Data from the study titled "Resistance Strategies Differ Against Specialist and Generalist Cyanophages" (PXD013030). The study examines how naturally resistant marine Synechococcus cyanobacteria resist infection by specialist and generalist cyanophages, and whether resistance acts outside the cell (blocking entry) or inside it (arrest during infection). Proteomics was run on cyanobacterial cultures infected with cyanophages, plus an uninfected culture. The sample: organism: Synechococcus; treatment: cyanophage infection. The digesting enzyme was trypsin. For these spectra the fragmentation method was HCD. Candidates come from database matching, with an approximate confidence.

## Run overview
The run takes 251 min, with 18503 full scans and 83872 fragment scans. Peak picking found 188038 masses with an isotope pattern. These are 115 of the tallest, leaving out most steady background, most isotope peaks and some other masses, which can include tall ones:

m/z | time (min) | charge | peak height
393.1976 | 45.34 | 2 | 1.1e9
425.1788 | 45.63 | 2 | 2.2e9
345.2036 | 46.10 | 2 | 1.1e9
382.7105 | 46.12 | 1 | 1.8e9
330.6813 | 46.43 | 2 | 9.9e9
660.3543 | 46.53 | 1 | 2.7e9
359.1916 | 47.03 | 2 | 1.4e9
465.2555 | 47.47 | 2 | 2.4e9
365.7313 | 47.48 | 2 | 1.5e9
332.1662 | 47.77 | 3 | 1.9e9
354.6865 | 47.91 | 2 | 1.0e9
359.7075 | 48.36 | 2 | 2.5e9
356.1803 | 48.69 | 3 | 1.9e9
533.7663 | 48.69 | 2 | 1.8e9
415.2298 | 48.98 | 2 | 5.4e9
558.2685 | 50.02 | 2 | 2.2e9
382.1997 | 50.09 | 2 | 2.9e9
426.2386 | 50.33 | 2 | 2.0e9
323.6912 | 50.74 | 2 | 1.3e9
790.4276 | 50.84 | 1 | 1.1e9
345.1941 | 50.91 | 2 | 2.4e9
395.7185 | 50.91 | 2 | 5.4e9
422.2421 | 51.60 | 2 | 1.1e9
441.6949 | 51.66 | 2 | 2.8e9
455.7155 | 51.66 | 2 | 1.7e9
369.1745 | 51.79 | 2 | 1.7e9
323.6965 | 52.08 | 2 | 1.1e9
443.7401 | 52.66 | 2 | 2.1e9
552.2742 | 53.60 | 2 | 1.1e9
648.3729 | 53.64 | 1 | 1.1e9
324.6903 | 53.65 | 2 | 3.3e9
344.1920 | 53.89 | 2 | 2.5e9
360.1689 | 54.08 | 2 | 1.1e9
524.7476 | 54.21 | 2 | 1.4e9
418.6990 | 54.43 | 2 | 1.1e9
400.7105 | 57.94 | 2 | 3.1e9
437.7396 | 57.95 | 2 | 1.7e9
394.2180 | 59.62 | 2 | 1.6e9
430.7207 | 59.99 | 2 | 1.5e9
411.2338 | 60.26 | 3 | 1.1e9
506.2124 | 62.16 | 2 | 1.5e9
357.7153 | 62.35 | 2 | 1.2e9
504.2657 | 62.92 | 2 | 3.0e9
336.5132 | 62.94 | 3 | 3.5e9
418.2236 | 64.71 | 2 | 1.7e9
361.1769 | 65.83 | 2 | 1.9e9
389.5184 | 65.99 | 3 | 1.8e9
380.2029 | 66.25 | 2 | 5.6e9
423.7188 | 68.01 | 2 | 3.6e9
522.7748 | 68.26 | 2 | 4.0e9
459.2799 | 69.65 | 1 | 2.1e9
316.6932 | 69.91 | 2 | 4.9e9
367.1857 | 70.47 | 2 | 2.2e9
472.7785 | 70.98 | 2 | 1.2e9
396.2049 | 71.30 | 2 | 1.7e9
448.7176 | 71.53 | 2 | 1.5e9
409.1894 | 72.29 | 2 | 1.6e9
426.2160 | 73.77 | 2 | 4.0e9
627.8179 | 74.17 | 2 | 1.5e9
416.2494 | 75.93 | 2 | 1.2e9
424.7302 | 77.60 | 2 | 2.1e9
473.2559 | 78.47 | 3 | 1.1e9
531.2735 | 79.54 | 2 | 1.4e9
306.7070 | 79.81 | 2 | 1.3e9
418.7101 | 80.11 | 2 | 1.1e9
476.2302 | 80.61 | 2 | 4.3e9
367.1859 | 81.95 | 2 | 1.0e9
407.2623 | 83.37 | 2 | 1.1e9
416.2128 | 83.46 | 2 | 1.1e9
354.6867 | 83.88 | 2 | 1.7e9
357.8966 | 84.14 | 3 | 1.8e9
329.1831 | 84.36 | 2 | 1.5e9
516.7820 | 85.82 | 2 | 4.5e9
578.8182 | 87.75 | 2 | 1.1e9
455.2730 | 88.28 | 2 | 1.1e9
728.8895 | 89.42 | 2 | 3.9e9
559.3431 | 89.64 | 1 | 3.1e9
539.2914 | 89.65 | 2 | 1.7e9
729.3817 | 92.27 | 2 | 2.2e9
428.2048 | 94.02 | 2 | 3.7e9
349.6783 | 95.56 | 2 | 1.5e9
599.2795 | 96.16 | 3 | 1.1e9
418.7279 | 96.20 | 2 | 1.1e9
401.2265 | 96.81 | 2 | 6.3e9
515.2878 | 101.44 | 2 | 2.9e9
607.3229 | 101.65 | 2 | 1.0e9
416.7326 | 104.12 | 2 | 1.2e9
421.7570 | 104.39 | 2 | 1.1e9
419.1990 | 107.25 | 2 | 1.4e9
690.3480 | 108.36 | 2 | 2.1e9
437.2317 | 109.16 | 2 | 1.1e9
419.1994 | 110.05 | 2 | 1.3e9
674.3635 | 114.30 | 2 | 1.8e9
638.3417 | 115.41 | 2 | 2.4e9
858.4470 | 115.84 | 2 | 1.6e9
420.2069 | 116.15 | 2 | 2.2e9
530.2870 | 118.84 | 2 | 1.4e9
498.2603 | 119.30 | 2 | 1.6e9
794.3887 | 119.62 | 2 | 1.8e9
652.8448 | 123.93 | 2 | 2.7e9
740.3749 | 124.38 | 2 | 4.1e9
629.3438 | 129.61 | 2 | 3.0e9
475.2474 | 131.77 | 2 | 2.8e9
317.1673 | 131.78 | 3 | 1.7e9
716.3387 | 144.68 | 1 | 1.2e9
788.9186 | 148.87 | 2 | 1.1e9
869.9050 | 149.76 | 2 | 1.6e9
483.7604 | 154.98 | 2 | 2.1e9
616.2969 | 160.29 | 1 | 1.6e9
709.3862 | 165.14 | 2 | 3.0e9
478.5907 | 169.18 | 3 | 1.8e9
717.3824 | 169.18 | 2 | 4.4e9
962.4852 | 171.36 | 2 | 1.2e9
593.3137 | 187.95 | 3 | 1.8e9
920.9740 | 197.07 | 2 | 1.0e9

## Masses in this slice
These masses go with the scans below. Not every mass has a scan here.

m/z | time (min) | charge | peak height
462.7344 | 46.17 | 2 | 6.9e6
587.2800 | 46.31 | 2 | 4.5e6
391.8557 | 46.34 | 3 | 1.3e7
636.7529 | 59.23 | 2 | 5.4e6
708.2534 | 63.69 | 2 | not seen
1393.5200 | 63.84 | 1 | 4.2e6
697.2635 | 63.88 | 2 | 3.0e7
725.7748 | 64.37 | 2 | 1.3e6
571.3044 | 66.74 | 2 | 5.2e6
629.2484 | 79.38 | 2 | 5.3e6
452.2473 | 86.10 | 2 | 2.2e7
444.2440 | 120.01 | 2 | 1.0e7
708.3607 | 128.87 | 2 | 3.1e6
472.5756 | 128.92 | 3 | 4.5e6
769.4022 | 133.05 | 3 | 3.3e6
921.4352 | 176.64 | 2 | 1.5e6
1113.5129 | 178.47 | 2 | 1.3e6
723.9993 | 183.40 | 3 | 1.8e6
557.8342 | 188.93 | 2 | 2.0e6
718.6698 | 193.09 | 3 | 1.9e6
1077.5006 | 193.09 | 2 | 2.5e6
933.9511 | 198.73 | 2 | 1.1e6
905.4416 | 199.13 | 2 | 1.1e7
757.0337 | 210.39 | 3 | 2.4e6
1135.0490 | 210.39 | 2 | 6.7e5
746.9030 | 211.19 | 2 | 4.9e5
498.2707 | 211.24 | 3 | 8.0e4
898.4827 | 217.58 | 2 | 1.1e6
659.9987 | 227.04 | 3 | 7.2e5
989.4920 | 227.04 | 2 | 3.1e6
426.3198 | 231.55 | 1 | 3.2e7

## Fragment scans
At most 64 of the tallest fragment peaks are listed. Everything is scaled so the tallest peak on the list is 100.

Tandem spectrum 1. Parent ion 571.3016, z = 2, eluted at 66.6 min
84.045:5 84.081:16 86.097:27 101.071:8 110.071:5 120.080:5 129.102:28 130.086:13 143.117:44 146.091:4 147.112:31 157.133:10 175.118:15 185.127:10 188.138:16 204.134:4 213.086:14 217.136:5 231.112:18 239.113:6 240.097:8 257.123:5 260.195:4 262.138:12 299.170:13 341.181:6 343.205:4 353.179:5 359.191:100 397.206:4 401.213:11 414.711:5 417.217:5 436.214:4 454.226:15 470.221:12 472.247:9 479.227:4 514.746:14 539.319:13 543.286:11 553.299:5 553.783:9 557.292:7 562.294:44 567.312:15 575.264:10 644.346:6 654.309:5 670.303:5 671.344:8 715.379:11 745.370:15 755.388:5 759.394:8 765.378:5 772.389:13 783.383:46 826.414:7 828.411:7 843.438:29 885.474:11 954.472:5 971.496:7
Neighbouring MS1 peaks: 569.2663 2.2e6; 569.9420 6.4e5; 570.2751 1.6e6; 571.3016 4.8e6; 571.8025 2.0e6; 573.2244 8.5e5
Candidates, best first:
  QQLTQAAPER (99%)
Ions assigned: 84.05 E-H2O immonium, 86.10 L/I immonium, 101.07 a1, 175.12 y1, 239.11 b2-H2O, 240.10 b2-NH3, 257.12 b2, 353.18 b3-NH3, 401.21 y3, 454.23 b4-NH3, 472.25 y4, 543.29 y5, 562.29 prec-H2O++, 671.34 y6, 772.39 y7, 885.47 y8

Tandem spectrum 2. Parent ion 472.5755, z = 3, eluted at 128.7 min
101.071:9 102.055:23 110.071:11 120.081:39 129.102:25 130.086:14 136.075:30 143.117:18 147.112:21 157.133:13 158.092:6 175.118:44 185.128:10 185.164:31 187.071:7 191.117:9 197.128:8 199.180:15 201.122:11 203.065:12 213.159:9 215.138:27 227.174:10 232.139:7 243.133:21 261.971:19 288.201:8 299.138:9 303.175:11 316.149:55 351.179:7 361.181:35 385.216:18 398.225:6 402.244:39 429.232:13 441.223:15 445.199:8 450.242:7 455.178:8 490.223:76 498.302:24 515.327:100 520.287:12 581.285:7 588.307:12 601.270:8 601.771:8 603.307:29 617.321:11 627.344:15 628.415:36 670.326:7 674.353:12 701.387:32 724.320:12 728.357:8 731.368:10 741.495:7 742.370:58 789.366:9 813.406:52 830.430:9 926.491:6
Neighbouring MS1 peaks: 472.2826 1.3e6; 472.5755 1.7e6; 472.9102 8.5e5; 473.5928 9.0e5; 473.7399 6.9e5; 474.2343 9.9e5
Candidates, best first:
  RVEIEDALEADR (99%)
Ions assigned: 102.06 E immonium, 120.08 b2-NH3++, 158.09 y1-NH3, 175.12 y1, 361.18 y3, 385.22 b3, 490.22 y4, 498.30 b4, 603.31 y5, 627.34 b5, 742.37 b6, 789.37 y7, 813.41 b7, 926.49 b8

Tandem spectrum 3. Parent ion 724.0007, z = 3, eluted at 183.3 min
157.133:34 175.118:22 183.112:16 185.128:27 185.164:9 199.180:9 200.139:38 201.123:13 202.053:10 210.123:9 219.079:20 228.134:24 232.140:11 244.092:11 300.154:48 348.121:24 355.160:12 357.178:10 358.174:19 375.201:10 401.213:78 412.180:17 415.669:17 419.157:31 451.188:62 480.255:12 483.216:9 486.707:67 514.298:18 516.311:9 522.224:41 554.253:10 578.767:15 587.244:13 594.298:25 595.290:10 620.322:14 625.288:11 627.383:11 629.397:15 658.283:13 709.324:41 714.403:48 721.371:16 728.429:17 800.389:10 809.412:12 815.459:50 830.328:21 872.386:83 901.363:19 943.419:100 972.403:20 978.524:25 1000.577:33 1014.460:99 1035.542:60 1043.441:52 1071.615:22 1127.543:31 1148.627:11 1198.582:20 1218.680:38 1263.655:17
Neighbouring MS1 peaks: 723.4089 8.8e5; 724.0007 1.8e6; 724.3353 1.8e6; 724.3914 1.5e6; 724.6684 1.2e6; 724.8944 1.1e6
Candidates, best first:
  AM[Oxidation]EAPAAGDAAALAAYN[Deamidated]NTFGR (90%)
  AM[Oxidation]EAPAAGDAAALAAYNN[Deamidated]TFGR (10%)
The peaks do not settle the modification site.
Ions assigned under the best match: 175.12 y1, 219.08 b2, 232.14 y2, 244.09 internal-AGD, 348.12 b3, 355.16 b4-CH4SO, 412.18 internal-PAAGD, 419.16 b4, 480.26 y4, 483.22 internal-PAAGDA, 587.24 b6, 594.30 y5, 658.28 b7, 709.32 y6, 830.33 b9, 872.39 y7, 901.36 b10, 943.42 y8, 972.40 b11, 1014.46 y9, 1043.44 b12, 1127.54 y10, 1198.58 y11

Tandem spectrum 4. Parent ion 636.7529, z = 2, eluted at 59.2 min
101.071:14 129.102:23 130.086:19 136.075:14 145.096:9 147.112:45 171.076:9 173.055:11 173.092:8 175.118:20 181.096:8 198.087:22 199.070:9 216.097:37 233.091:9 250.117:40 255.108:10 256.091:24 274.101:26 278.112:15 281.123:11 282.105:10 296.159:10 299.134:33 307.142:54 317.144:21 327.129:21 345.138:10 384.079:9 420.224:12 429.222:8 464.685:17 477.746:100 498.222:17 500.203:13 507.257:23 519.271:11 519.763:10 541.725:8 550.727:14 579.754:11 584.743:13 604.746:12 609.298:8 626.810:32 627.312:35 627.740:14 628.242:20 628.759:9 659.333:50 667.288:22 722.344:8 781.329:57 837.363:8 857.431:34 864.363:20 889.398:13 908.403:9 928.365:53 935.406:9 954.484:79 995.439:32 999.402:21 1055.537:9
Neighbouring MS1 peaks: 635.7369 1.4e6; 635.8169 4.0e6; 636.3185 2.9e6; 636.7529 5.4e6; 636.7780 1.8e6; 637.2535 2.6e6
Candidates, best first:
  GDTAM[Oxidation]NC[Carbamidomethyl]SLC[Carbamidomethyl]K (99%)
Ions assigned: 129.10 y1-H2O, 130.09 y1-NH3, 147.11 y1, 173.06 b2, 256.09 b3-H2O, 274.10 b3, 307.14 y2, 317.14 a4, 327.13 b4-H2O, 345.14 b4, 420.22 y3, 464.69 y7++, 500.20 y8++, 507.26 y4, 541.73 y9-H2O++, 550.73 y9++, 627.74 prec-H2O++, 628.24 prec-NH3++, 667.29 y5, 781.33 y6, 864.36 y7-CH4SO, 928.37 y7, 935.41 y8-CH4SO, 999.40 y8

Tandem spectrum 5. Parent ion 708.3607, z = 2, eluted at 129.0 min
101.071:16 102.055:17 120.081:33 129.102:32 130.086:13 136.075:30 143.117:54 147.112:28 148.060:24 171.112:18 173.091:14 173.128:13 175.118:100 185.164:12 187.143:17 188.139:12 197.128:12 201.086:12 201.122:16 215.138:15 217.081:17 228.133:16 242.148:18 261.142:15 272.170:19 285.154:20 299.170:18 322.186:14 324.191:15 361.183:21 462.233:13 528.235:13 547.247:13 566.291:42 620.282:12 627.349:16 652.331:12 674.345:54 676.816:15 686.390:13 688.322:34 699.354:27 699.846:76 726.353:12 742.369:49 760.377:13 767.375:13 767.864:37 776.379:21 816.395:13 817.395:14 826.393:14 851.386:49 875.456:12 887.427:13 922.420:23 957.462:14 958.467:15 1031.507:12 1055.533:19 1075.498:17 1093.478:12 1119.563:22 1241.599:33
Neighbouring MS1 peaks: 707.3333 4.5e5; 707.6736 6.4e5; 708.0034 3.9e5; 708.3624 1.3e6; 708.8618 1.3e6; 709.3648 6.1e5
Same neutral mass as scan 2, at another charge and at about the same time. The peaks in common include scan 2's b5, b6, y1 and y3.
Candidates, best first:
  RVEIEDALEADR (90%)
Ions assigned: 102.06 E immonium, 175.12 y1, 361.18 y3, 627.35 b5, 674.35 y6, 699.35 prec-H2O++, 699.85 prec-NH3++, 742.37 b6, 1031.51 y9, 1055.53 b9, 1241.60 b11

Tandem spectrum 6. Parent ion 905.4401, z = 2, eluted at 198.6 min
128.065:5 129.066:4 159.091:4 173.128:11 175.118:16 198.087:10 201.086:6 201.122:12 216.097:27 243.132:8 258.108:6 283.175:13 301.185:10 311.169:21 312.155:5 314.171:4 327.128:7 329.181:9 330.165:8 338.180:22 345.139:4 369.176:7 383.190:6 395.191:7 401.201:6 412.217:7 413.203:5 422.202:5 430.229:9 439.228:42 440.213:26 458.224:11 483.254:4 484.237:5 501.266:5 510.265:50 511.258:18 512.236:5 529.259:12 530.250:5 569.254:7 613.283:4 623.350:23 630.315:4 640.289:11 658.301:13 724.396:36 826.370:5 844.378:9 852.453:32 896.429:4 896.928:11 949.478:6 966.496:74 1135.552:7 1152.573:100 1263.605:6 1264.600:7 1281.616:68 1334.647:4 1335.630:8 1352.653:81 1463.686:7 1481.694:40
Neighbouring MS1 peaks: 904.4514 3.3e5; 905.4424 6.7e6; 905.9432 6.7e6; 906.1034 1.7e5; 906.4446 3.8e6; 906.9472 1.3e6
Candidates, best first:
  GASLEAEWNQTLATYR (99%)
Ions assigned: 129.07 b2, 159.09 W immonium, 173.13 internal-SL-CO, 175.12 y1, 198.09 b3-H2O, 201.09 internal-EA, 201.12 internal-SL, 216.10 b3, 243.13 internal-LE, 301.19 a4, 311.17 b4-H2O, 312.16 internal-SLE-H2O, 314.17 internal-LEA, 329.18 b4, 330.17 internal-SLE, 338.18 y2, 401.20 internal-ASLE, 422.20 y3-NH3, 430.23 a5, 439.23 y3, 440.21 b5-H2O, 458.22 b5, 501.27 a6, 510.27 y4, 529.26 b6, 623.35 y5, 640.29 b7-H2O, 658.30 b7, 724.40 y6, 826.37 b8-H2O, 844.38 b8, 852.45 y7, 896.43 prec-H2O++, 896.93 prec-NH3++, 949.48 y8-NH3, 966.50 y8, 1135.55 y9-NH3, 1152.57 y9, 1263.61 y10-H2O, 1264.60 y10-NH3, 1281.62 y10, 1334.65 y11-H2O, 1335.63 y11-NH3, 1352.65 y11, 1463.69 y12-H2O, 1481.69 y12

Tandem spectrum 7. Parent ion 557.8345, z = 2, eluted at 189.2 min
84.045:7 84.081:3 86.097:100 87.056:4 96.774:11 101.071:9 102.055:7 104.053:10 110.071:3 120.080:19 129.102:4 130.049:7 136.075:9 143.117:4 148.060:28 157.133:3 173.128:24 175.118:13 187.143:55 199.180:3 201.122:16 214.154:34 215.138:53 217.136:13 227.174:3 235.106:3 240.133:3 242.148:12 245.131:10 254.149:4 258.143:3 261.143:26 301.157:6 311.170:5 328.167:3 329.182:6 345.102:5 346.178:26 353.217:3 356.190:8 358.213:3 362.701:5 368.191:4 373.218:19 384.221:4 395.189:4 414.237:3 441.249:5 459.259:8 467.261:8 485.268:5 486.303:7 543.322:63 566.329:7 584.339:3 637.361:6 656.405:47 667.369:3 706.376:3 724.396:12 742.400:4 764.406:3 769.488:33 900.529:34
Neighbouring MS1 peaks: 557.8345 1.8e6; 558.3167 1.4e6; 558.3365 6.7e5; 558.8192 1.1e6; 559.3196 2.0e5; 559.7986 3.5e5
Candidates, best first:
  TLMLLGIPTR (99%)
Ions assigned: 86.10 L/I immonium, 104.05 M immonium, 175.12 y1, 187.14 a2, 199.18 internal-LL-CO, 215.14 b2, 217.14 internal-LM-CO, 227.17 internal-LL, 245.13 internal-LM, 328.17 b3-H2O, 346.18 b3, 356.19 y3-NH3, 358.21 internal-LML, 373.22 y3, 441.25 b4-H2O, 459.26 b4, 486.30 y4, 543.32 y5, 656.41 y6, 769.49 y7, 900.53 y8

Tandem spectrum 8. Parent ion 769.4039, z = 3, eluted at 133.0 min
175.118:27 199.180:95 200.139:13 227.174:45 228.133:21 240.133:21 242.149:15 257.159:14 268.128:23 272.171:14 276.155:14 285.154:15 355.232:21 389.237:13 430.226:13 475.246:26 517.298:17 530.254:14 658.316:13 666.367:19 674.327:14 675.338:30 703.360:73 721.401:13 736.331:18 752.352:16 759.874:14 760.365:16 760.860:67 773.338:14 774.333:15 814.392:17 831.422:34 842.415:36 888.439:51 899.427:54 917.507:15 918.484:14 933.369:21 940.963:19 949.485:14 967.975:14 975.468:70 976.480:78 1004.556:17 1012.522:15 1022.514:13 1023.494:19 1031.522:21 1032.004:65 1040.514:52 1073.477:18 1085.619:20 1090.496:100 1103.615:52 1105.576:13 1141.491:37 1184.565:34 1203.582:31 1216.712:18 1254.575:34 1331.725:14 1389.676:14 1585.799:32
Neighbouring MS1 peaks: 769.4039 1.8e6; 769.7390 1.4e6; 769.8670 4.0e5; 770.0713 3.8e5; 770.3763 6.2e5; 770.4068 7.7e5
Candidates, best first:
  LLQATGHPVSVIDSGQGEQLEK (99%)
Ions assigned: 199.18 a2, 227.17 b2, 242.15 internal-LQ, 276.16 y2, 355.23 b3, 389.24 y3, 517.30 y4, 666.37 b13++, 703.36 y6, 721.40 b7, 814.39 y7-NH3, 831.42 y7, 888.44 y8, 917.51 b9, 940.96 y18++, 967.98 y19-NH3++, 975.47 y9, 976.48 y19++, 1004.56 b10, 1032.00 y20-NH3++, 1040.51 y20++, 1073.48 y10-NH3, 1090.50 y10, 1103.62 b11, 1203.58 y11, 1216.71 b12, 1331.73 b13, 1389.68 y13, 1585.80 y15

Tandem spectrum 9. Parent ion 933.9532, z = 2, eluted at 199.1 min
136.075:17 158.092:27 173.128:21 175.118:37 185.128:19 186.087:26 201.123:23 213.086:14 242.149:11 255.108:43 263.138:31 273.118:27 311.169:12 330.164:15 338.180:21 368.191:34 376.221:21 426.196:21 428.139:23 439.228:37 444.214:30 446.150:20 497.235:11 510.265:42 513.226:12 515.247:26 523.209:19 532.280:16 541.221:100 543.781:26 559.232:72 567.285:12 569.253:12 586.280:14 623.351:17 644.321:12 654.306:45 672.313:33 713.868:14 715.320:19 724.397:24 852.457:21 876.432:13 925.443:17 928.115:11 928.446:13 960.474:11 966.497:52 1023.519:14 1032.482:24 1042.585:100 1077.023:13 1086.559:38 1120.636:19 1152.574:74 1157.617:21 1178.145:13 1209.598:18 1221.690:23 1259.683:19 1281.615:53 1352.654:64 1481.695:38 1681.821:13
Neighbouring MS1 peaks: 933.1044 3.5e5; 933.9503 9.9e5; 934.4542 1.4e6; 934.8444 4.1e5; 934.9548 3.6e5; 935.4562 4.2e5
Compared with scan 6, this peptide measures about 57.03 Da heavier. Recurring here: that scan's y5, y6, y7, y8, y9, y10, y11 and y12. Shifted by that mass: scan 6's b2 to 186.09, b3 to 273.12, b5 to 515.25, b6 to 586.28, b7 to 715.32.
Candidates, best first:
  [Carbamidomethyl]-GASLEAEWNQTLATYR (60%)
  something else (40%)
Ions assigned: 136.08 Y immonium, 158.09 a2, 173.13 internal-SL-CO, 175.12 y1, 185.13 internal-LA, 186.09 b2, 201.12 internal-SL, 255.11 b3-H2O, 273.12 b3, 330.16 internal-SLE, 338.18 y2, 368.19 b4-H2O, 439.23 y3, 497.24 b5-H2O, 510.27 y4, 515.25 b5, 586.28 b6, 623.35 y5, 715.32 b7, 724.40 y6, 852.46 y7, 925.44 prec-NH3++, 966.50 y8, 1152.57 y9, 1281.62 y10, 1352.65 y11, 1481.70 y12, 1681.82 y14

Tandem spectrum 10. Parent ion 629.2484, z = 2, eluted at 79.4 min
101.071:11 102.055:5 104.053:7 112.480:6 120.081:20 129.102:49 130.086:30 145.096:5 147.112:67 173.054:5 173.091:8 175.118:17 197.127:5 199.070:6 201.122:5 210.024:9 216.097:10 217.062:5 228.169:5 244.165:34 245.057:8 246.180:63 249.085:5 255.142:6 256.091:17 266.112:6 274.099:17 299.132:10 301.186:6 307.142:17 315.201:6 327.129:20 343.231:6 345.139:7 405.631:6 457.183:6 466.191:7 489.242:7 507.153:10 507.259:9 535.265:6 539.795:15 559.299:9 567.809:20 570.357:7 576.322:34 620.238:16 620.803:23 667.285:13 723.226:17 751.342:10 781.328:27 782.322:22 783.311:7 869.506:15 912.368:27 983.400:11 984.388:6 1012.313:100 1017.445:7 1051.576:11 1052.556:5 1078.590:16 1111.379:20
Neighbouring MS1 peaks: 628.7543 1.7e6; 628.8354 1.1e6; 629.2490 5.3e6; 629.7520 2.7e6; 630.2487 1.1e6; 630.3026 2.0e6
Compared with scan 4, the neutral mass is about 15.01 Da lighter. The peaks in common include scan 4's b2, b3, b4, y1, y2, y4 and y5. Shifted by that mass, divided by the ion's charge: scan 4's y7++ to 457.18, y8 to 984.39.
Candidates, best first:
  GDTAMN[Deamidated]C[Carbamidomethyl]SLC[Carbamidomethyl]K (50%)
  GDTAMNC[Carbamidomethyl]SLC[Carbamidomethyl]K at M+1 (40%)
The extra dalton could be deamidation or an isotope peak.
Ions assigned under the best match: 104.05 M immonium, 129.10 y1-H2O, 130.09 y1-NH3, 147.11 y1, 173.05 b2, 256.09 b3-H2O, 274.10 b3, 307.14 y2, 327.13 b4-H2O, 345.14 b4, 457.18 y7++, 489.24 y4-H2O, 507.26 y4, 620.24 prec-H2O++, 667.29 y5, 782.32 y6, 984.39 y8, 1111.38 b10

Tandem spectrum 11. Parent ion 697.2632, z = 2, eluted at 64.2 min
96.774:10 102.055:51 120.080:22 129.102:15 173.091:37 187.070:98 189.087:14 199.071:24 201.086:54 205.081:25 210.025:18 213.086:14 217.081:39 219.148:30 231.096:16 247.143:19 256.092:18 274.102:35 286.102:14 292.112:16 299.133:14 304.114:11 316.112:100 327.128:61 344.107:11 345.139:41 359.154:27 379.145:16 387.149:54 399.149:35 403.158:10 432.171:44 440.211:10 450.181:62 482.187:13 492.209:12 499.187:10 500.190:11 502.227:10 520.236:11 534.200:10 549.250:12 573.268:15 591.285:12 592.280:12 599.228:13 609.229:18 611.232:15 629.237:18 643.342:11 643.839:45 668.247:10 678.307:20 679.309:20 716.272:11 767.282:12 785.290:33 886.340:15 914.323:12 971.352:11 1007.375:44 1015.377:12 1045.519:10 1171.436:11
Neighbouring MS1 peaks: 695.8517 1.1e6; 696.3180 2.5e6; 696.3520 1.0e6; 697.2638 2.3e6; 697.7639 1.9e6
Candidates, best first:
  AEDAPDGETESSEG (99%)
Ions assigned: 102.06 E immonium, 173.09 a2, 187.07 y2-H2O, 201.09 b2, 205.08 y2, 274.10 y3-H2O, 286.10 internal-ESS-H2O, 292.11 y3, 304.11 internal-ESS, 316.11 b3, 359.15 a4, 379.15 y4, 387.15 b4, 399.15 internal-DAPD, 599.23 b6, 609.23 y6, 629.24 internal-PDGETE, 767.28 b8-H2O, 785.29 b8, 886.34 b9, 1007.38 y10, 1015.38 b10, 1171.44 b12-H2O

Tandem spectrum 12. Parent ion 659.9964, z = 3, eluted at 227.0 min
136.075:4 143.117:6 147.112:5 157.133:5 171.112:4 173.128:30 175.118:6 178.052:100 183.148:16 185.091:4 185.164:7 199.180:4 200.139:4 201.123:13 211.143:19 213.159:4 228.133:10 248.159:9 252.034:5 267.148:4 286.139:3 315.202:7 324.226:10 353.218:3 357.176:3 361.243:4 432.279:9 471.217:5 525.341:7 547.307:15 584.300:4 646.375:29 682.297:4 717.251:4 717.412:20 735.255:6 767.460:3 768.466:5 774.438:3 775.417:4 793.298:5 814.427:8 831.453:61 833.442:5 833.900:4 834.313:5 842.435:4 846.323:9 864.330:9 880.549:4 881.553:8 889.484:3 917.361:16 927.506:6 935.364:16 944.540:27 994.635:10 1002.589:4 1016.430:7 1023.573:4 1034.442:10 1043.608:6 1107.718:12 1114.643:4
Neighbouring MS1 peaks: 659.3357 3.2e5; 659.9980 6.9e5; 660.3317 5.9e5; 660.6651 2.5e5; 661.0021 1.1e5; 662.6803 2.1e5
Candidates, best first:
  SLSC[Carbamidomethyl]TDEAAVINAVDAITK (99%)
Ions assigned: 143.12 internal-AV-CO, 147.11 y1, 171.11 internal-AV, 173.13 a2, 185.16 internal-VI-CO, 200.14 internal-IN-CO, 201.12 b2, 213.16 internal-VI, 228.13 internal-IN, 248.16 y2, 286.14 internal-AVD, 357.18 internal-AVDA, 361.24 y3, 432.28 y4, 547.31 y5, 646.38 y6, 717.41 y7, 793.30 b7, 814.43 y8-NH3, 831.45 y8, 846.32 b8-H2O, 864.33 b8, 917.36 b9-H2O, 927.51 y9-NH3, 944.54 y9, 1016.43 b10-H2O, 1034.44 b10, 1043.61 y10, 1114.64 y11

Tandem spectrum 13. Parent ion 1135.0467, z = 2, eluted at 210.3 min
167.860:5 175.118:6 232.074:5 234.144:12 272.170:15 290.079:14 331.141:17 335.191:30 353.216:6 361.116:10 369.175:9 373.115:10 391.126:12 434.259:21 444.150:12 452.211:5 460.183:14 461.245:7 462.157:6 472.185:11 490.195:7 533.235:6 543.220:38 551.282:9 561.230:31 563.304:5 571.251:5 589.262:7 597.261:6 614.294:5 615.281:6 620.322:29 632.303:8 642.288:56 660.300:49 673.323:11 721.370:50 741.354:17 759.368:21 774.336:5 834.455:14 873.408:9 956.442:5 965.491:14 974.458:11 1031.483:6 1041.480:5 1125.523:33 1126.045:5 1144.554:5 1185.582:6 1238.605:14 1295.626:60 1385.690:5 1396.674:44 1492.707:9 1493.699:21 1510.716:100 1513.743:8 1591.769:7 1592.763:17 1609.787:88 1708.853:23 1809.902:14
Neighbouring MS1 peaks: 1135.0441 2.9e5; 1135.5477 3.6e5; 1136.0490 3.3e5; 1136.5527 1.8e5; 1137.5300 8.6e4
Candidates, best first:
  VAC[Carbamidomethyl]ETVVNTGLC[Carbamidomethyl]MITGEVTSK (99%)
Ions assigned: 232.07 internal-AC[Carbamidomethyl], 234.14 y2, 290.08 internal-C[Carbamidomethyl]E, 331.14 b3, 335.19 y3, 361.12 internal-AC[Carbamidomethyl]E, 373.12 internal-C[Carbamidomethyl]ET-H2O, 391.13 internal-C[Carbamidomethyl]ET, 434.26 y4, 460.18 b4, 490.20 internal-C[Carbamidomethyl]ETV, 533.24 a5, 543.22 b5-H2O, 561.23 b5, 563.30 y5, 620.32 y6, 632.30 a6, 642.29 b6-H2O, 660.30 b6, 721.37 y7, 741.35 b7-H2O, 759.37 b7, 834.46 y8, 873.41 b8, 956.44 b9-H2O, 965.49 y9, 974.46 b9, 1031.48 b10, 1041.48 y19-NH3++, 1125.52 y10, 1126.05 prec-H2O++, 1144.55 b11, 1238.61 y11, 1295.63 y12, 1396.67 y13, 1492.71 y14-H2O, 1493.70 y14-NH3, 1510.72 y14, 1591.77 y15-H2O, 1592.76 y15-NH3, 1609.79 y15, 1708.85 y16, 1809.90 y17

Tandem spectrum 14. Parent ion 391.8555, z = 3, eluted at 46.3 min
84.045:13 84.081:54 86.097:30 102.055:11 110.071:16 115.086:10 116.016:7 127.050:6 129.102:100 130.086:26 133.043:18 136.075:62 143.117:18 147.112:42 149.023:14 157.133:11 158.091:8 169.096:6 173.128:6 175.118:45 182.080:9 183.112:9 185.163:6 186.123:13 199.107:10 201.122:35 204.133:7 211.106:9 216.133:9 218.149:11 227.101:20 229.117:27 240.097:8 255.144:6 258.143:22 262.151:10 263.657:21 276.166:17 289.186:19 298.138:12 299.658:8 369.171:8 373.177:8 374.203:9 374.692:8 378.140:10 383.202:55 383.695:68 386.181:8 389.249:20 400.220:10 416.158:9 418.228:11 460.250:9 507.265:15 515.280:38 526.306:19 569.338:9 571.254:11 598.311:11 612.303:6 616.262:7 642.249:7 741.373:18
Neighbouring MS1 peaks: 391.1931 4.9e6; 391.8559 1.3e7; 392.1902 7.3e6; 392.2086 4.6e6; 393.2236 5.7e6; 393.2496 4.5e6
Candidates, best first:
  C[Carbamidomethyl]GSKPEPEAAK (99%)
Ions assigned: 84.05 E-H2O immonium, 84.08 K-NH3 immonium, 102.06 E immonium, 129.10 y1-H2O, 130.09 y1-NH3, 133.04 a1, 147.11 y1, 201.12 y2-NH3, 218.15 y2, 258.14 y5++, 289.19 y3, 298.14 internal-PEA, 386.18 prec-NH3+++, 400.22 y4-H2O, 416.16 b4-NH3, 418.23 y4, 507.27 y10++, 515.28 y5, 642.25 b6-NH3, 741.37 y7

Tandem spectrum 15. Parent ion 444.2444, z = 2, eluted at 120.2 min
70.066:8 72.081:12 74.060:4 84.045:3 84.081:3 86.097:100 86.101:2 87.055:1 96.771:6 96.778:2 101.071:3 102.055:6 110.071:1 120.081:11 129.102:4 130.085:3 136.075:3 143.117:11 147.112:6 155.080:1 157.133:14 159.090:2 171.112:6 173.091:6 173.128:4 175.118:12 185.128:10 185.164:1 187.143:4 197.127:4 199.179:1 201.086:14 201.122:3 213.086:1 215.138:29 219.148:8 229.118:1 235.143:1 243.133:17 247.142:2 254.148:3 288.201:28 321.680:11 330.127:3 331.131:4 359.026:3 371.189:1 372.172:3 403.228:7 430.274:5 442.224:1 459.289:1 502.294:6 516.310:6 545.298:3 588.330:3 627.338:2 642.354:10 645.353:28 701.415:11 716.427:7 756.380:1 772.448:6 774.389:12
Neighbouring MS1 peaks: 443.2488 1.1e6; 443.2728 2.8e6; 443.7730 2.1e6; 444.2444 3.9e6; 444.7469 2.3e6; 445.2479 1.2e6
Candidates, best first:
  LEELDIR (99%)
Ions assigned: 84.05 E-H2O immonium, 86.10 L/I immonium, 102.06 E immonium, 175.12 y1, 201.12 internal-LD-CO, 215.14 a2, 229.12 internal-LD, 243.13 b2, 288.20 y2, 372.17 b3, 403.23 y3, 516.31 y4, 627.34 y5-H2O, 645.35 y5, 756.38 y6-H2O, 774.39 y6

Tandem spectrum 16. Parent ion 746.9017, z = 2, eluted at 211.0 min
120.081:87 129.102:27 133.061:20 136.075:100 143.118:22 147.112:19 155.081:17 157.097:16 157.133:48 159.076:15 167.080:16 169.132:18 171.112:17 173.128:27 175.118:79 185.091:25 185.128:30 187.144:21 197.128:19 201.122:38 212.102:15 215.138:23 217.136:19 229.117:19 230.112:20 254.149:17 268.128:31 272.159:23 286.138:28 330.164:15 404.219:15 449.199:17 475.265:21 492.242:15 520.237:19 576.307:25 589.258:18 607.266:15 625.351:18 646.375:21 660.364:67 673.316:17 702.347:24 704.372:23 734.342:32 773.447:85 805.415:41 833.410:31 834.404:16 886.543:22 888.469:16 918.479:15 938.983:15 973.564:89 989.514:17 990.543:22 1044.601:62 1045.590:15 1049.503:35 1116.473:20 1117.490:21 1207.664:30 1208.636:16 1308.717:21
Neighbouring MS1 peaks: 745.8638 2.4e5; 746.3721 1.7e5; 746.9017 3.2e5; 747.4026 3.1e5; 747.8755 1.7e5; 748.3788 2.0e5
Candidates, best first:
  PSTYASIIGTIVDR (99%)
Ions assigned: 136.08 Y immonium, 143.12 internal-IG-CO, 157.10 a2, 159.08 internal-AS, 167.08 b2-H2O, 171.11 internal-IG, 173.13 internal-SI-CO, 175.12 y1, 185.09 b2, 187.14 internal-TI-CO, 197.13 internal-TI-H2O, 201.12 internal-SI, 215.14 internal-TI, 254.15 internal-ASI-H2O, 268.13 b3-H2O, 272.16 internal-ASI, 286.14 b3, 449.20 b4, 492.24 a5, 520.24 b5, 589.26 b6-H2O, 607.27 b6, 660.36 y6, 702.35 b7-H2O, 773.45 y7, 973.56 y9, 1044.60 y10, 1207.66 y11, 1308.72 y12

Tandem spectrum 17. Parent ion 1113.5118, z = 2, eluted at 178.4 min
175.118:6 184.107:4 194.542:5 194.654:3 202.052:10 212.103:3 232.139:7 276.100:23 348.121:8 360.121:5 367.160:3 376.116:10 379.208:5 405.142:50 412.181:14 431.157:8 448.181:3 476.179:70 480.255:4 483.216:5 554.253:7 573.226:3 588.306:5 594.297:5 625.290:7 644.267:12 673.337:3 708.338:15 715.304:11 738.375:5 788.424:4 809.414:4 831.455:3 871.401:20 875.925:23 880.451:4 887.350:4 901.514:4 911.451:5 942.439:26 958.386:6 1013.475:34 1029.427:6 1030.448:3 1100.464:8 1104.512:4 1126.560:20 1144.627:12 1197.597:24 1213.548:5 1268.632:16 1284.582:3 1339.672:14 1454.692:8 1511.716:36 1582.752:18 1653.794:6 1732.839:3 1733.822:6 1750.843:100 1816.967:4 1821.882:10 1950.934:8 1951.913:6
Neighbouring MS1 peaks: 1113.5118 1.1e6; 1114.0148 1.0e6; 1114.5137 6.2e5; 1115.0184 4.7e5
Compared with scan 3, the neutral mass is about 56.03 Da heavier. Shared peaks include that scan's y1, y2, y4 and y5.
Candidates, best first:
  [Carbamidomethyl]-AM[Oxidation]EAPAAGDAAALAAYNNTFGR (90%)
Ions assigned: 175.12 y1, 212.10 b2-CH4SO, 232.14 y2, 276.10 b2, 348.12 internal-M[Oxidation]EA, 379.21 y3, 405.14 b3, 412.18 b4-CH4SO, 448.18 a4, 476.18 b4, 480.26 y4, 483.22 internal-PAAGDA, 573.23 b5, 594.30 y5, 644.27 b6, 708.34 y6, 715.30 b7, 871.40 y7, 875.93 y18++, 887.35 b9, 911.45 y19++, 942.44 y8, 958.39 b10, 1013.48 y9, 1029.43 b11, 1100.46 b12, 1104.51 prec-H2O++, 1126.56 y10, 1197.60 y11, 1213.55 b13, 1268.63 y12, 1284.58 b14, 1339.67 y13, 1454.69 y14, 1511.72 y15, 1582.75 y16, 1653.79 y17, 1732.84 y18-H2O, 1733.82 y18-NH3, 1750.84 y18, 1821.88 y19, 1950.93 y20

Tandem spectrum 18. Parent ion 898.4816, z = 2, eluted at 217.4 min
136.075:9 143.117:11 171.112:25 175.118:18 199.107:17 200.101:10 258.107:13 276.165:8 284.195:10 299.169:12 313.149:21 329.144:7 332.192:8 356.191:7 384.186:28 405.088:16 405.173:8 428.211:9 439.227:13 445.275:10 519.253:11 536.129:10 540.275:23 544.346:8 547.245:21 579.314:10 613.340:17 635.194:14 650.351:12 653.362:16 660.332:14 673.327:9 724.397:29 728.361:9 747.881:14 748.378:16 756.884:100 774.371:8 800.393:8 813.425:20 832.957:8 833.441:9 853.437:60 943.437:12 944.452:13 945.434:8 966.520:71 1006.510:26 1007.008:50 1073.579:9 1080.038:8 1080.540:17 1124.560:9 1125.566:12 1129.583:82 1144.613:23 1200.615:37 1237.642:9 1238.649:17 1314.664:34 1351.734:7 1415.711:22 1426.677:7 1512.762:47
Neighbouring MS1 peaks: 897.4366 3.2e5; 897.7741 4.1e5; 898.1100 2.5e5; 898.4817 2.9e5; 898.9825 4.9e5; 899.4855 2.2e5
Candidates, best first:
  LGLPTNAYIEALTYTR (99%)
Ions assigned: 136.08 Y immonium, 143.12 a2, 171.11 b2, 175.12 y1, 199.11 internal-PT, 276.17 y2, 284.20 b3, 313.15 internal-PTN, 384.19 internal-PTNA, 439.23 y3, 540.28 y4, 547.25 internal-PTNAY, 579.31 b6-NH3, 650.35 b7-NH3, 653.36 y5, 660.33 internal-PTNAYI, 724.40 y6, 747.88 y13-H2O++, 748.38 y13-NH3++, 756.88 y13++, 813.43 y14++, 853.44 y7, 966.52 y8, 1129.58 y9, 1200.62 y10, 1314.66 y11, 1415.71 y12, 1512.76 y13

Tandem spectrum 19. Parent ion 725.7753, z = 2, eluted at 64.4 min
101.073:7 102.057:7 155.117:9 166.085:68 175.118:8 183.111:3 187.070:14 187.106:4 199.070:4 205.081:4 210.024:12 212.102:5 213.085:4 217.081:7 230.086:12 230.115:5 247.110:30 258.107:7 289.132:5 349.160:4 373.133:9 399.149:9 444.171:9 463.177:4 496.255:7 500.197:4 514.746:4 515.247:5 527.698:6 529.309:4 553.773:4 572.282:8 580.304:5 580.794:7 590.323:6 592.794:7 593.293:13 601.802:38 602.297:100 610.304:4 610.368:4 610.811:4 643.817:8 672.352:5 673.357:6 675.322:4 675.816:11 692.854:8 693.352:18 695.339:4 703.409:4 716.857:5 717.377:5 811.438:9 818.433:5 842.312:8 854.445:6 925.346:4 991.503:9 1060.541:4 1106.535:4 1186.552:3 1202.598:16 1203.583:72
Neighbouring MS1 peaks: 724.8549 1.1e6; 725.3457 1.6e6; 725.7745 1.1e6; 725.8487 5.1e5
Candidates, best first:
  [Carbamidomethyl]-AEDAPDGETESSEG (30%)
  AE[Carbamidomethyl]DAPDGETESSEG (10%)
  something else (60%)
The peaks do not settle the modification site.
Ions assigned under the best match: 101.07 a1, 187.07 y2-H2O, 205.08 y2, 230.12 a2, 258.11 b2, 373.13 b3, 444.17 b4, 842.31 b8, 925.35 b9-H2O

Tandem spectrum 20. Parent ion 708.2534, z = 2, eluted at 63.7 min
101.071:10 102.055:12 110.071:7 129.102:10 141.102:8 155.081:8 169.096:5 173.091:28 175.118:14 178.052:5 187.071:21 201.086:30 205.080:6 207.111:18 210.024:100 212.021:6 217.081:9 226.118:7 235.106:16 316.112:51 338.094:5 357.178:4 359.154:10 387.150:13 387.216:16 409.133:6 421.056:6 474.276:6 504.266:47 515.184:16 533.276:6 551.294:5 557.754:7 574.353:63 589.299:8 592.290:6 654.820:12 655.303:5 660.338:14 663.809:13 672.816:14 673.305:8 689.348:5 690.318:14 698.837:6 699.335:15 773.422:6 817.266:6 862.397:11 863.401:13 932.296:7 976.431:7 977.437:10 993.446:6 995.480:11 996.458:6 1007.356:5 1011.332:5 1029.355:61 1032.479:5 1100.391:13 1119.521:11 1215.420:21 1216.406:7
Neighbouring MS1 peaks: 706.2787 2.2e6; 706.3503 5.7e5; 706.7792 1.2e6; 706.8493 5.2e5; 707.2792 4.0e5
Candidates, best first:
  AEDAPDGETESSEG and a sodium ion in place of a proton (+21.982 Da), position not fixed by the fragments (40%)
  something else (60%)
Ions assigned: 102.06 E immonium, 173.09 a2, 187.07 y2-H2O, 201.09 b2, 205.08 y2, 316.11 b3, 359.15 a4, 387.15 b4, 932.30 y9, 1029.36 y10, 1100.39 y11, 1215.42 y12

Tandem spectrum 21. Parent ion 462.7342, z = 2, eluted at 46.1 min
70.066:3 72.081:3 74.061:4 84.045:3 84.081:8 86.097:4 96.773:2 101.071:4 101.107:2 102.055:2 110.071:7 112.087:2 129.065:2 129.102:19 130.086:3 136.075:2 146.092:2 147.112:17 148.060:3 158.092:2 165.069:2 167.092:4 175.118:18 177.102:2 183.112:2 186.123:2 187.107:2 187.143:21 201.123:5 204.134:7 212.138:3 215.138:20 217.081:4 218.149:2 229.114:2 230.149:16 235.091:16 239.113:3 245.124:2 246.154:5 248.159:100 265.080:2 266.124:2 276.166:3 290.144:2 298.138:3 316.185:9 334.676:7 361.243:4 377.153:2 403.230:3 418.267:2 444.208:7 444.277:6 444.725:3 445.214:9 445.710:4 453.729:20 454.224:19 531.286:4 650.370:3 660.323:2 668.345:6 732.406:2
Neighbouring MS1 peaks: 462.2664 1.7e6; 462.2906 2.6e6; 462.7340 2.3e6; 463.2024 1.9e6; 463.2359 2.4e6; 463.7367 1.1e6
Candidates, best first:
  QQHQLDR (99%)
Ions assigned: 84.05 Q-NH3 immonium, 86.10 L/I immonium, 101.07 a1, 110.07 H immonium, 112.09 R-NH3 immonium, 158.09 y1-NH3, 175.12 y1, 239.11 b2-H2O, 290.14 y2, 334.68 y5++, 377.15 b3-NH3, 403.23 y3, 453.73 prec-H2O++, 454.22 prec-NH3++, 531.29 y4, 668.35 y5

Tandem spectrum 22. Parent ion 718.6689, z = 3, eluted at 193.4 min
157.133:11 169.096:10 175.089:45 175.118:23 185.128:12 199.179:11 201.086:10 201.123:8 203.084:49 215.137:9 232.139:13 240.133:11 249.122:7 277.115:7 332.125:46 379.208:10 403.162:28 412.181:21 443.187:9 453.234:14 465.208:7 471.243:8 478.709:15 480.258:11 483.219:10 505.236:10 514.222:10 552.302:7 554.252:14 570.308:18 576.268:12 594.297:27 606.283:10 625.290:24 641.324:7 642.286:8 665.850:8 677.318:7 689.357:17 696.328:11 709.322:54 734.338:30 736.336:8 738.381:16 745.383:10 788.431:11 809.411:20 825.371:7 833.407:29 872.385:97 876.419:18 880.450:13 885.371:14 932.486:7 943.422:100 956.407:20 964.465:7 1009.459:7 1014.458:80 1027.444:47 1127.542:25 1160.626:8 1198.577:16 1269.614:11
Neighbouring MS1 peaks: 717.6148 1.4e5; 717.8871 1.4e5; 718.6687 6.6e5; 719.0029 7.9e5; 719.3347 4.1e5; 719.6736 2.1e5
Against scan 3, this peptide measures about 16.00 Da lighter. Shared peaks include that scan's y4, y5, y6, y7, y8, y9, y10 and y11. Moved by the same mass: that scan's b2 to 203.08, b3 to 332.13, b4 to 403.16, b7 to 642.29, b10 to 885.37.
Candidates, best first:
  AMEAPAAGDAAALAAYN[Deamidated]NTFGR (98%)
Ions assigned: 157.13 internal-AL-CO, 169.10 internal-AP, 175.09 a2, 175.12 y1, 185.13 internal-AL, 201.09 internal-EA, 203.08 b2, 232.14 y2, 240.13 internal-APA, 249.12 internal-TF, 332.13 b3, 379.21 y3, 403.16 b4, 412.18 internal-PAAGD, 480.26 y4, 483.22 internal-PAAGDA, 594.30 y5, 642.29 b7, 709.32 y6, 872.39 y7, 876.42 y18++, 885.37 b10, 943.42 y8, 956.41 b11, 1014.46 y9, 1027.44 b12, 1127.54 y10, 1198.58 y11, 1269.61 y12

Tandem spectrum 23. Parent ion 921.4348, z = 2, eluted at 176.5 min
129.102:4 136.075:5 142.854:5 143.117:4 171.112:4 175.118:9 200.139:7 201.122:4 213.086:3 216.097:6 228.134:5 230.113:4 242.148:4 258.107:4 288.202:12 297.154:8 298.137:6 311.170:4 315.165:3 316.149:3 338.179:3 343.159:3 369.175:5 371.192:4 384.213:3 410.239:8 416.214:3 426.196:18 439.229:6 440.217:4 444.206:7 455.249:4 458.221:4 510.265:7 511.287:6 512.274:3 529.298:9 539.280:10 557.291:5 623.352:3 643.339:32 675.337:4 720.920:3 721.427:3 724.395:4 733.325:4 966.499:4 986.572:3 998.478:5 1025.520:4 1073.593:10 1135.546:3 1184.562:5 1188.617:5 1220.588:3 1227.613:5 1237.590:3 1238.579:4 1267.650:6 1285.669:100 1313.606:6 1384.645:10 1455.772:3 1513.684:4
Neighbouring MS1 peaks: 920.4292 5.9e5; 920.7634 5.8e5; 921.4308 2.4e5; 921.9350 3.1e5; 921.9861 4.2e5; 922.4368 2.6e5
Compared with scan 6, the neutral mass is about 31.99 Da heavier. Recurring here: that scan's b5, y1, y2, y3, y4, y5, y6 and y8. Moved by the same mass: scan 6's y9 to 1184.56, y10 to 1313.61, y11 to 1384.65, y12 to 1513.68.
Candidates, best first:
  GASLEAEW[Dioxidation]NQTLATYR (85%)
  something else (15%)
Ions assigned: 136.08 Y immonium, 175.12 y1, 216.10 b3, 311.17 b4-H2O, 338.18 y2, 439.23 y3, 440.22 b5-H2O, 458.22 b5, 510.27 y4, 623.35 y5, 724.40 y6, 966.50 y8, 1184.56 y9, 1313.61 y10, 1384.65 y11, 1513.68 y12

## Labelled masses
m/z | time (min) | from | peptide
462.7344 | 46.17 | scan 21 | QQHQLDR
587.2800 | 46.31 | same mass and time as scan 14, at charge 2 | C[Carbamidomethyl]GSKPEPEAAK
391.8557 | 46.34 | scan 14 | C[Carbamidomethyl]GSKPEPEAAK
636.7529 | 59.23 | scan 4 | GDTAM[Oxidation]NC[Carbamidomethyl]SLC[Carbamidomethyl]K
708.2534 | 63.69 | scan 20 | AEDAPDGETESSEG + a sodium ion in place of a proton (+21.982 Da) (site open) (only a guess)
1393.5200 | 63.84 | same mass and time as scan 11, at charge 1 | AEDAPDGETESSEG
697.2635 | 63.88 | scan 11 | AEDAPDGETESSEG
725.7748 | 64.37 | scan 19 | [Carbamidomethyl]-AEDAPDGETESSEG (only a guess)
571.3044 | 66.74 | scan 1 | QQLTQAAPER
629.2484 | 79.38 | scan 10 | GDTAMN[Deamidated]C[Carbamidomethyl]SLC[Carbamidomethyl]K (uncertain)
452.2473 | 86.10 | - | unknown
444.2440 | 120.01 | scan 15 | LEELDIR
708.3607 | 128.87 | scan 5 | RVEIEDALEADR
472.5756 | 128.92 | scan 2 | RVEIEDALEADR
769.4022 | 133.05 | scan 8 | LLQATGHPVSVIDSGQGEQLEK
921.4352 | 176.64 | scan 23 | GASLEAEW[Dioxidation]NQTLATYR
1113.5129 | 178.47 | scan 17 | [Carbamidomethyl]-AM[Oxidation]EAPAAGDAAALAAYNNTFGR
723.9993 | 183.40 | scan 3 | AM[Oxidation]EAPAAGDAAALAAYN[Deamidated]NTFGR (site uncertain)
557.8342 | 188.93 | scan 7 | TLMLLGIPTR
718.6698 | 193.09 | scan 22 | AMEAPAAGDAAALAAYN[Deamidated]NTFGR
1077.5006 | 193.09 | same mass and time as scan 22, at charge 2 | AMEAPAAGDAAALAAYN[Deamidated]NTFGR
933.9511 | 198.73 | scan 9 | [Carbamidomethyl]-GASLEAEWNQTLATYR (uncertain)
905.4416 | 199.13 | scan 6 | GASLEAEWNQTLATYR
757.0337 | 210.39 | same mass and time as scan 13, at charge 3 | VAC[Carbamidomethyl]ETVVNTGLC[Carbamidomethyl]MITGEVTSK
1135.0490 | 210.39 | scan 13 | VAC[Carbamidomethyl]ETVVNTGLC[Carbamidomethyl]MITGEVTSK
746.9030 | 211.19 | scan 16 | PSTYASIIGTIVDR
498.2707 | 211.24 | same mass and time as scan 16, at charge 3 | PSTYASIIGTIVDR
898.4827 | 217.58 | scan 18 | LGLPTNAYIEALTYTR
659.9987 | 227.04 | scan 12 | SLSC[Carbamidomethyl]TDEAAVINAVDAITK
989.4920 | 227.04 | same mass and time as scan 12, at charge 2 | SLSC[Carbamidomethyl]TDEAAVINAVDAITK
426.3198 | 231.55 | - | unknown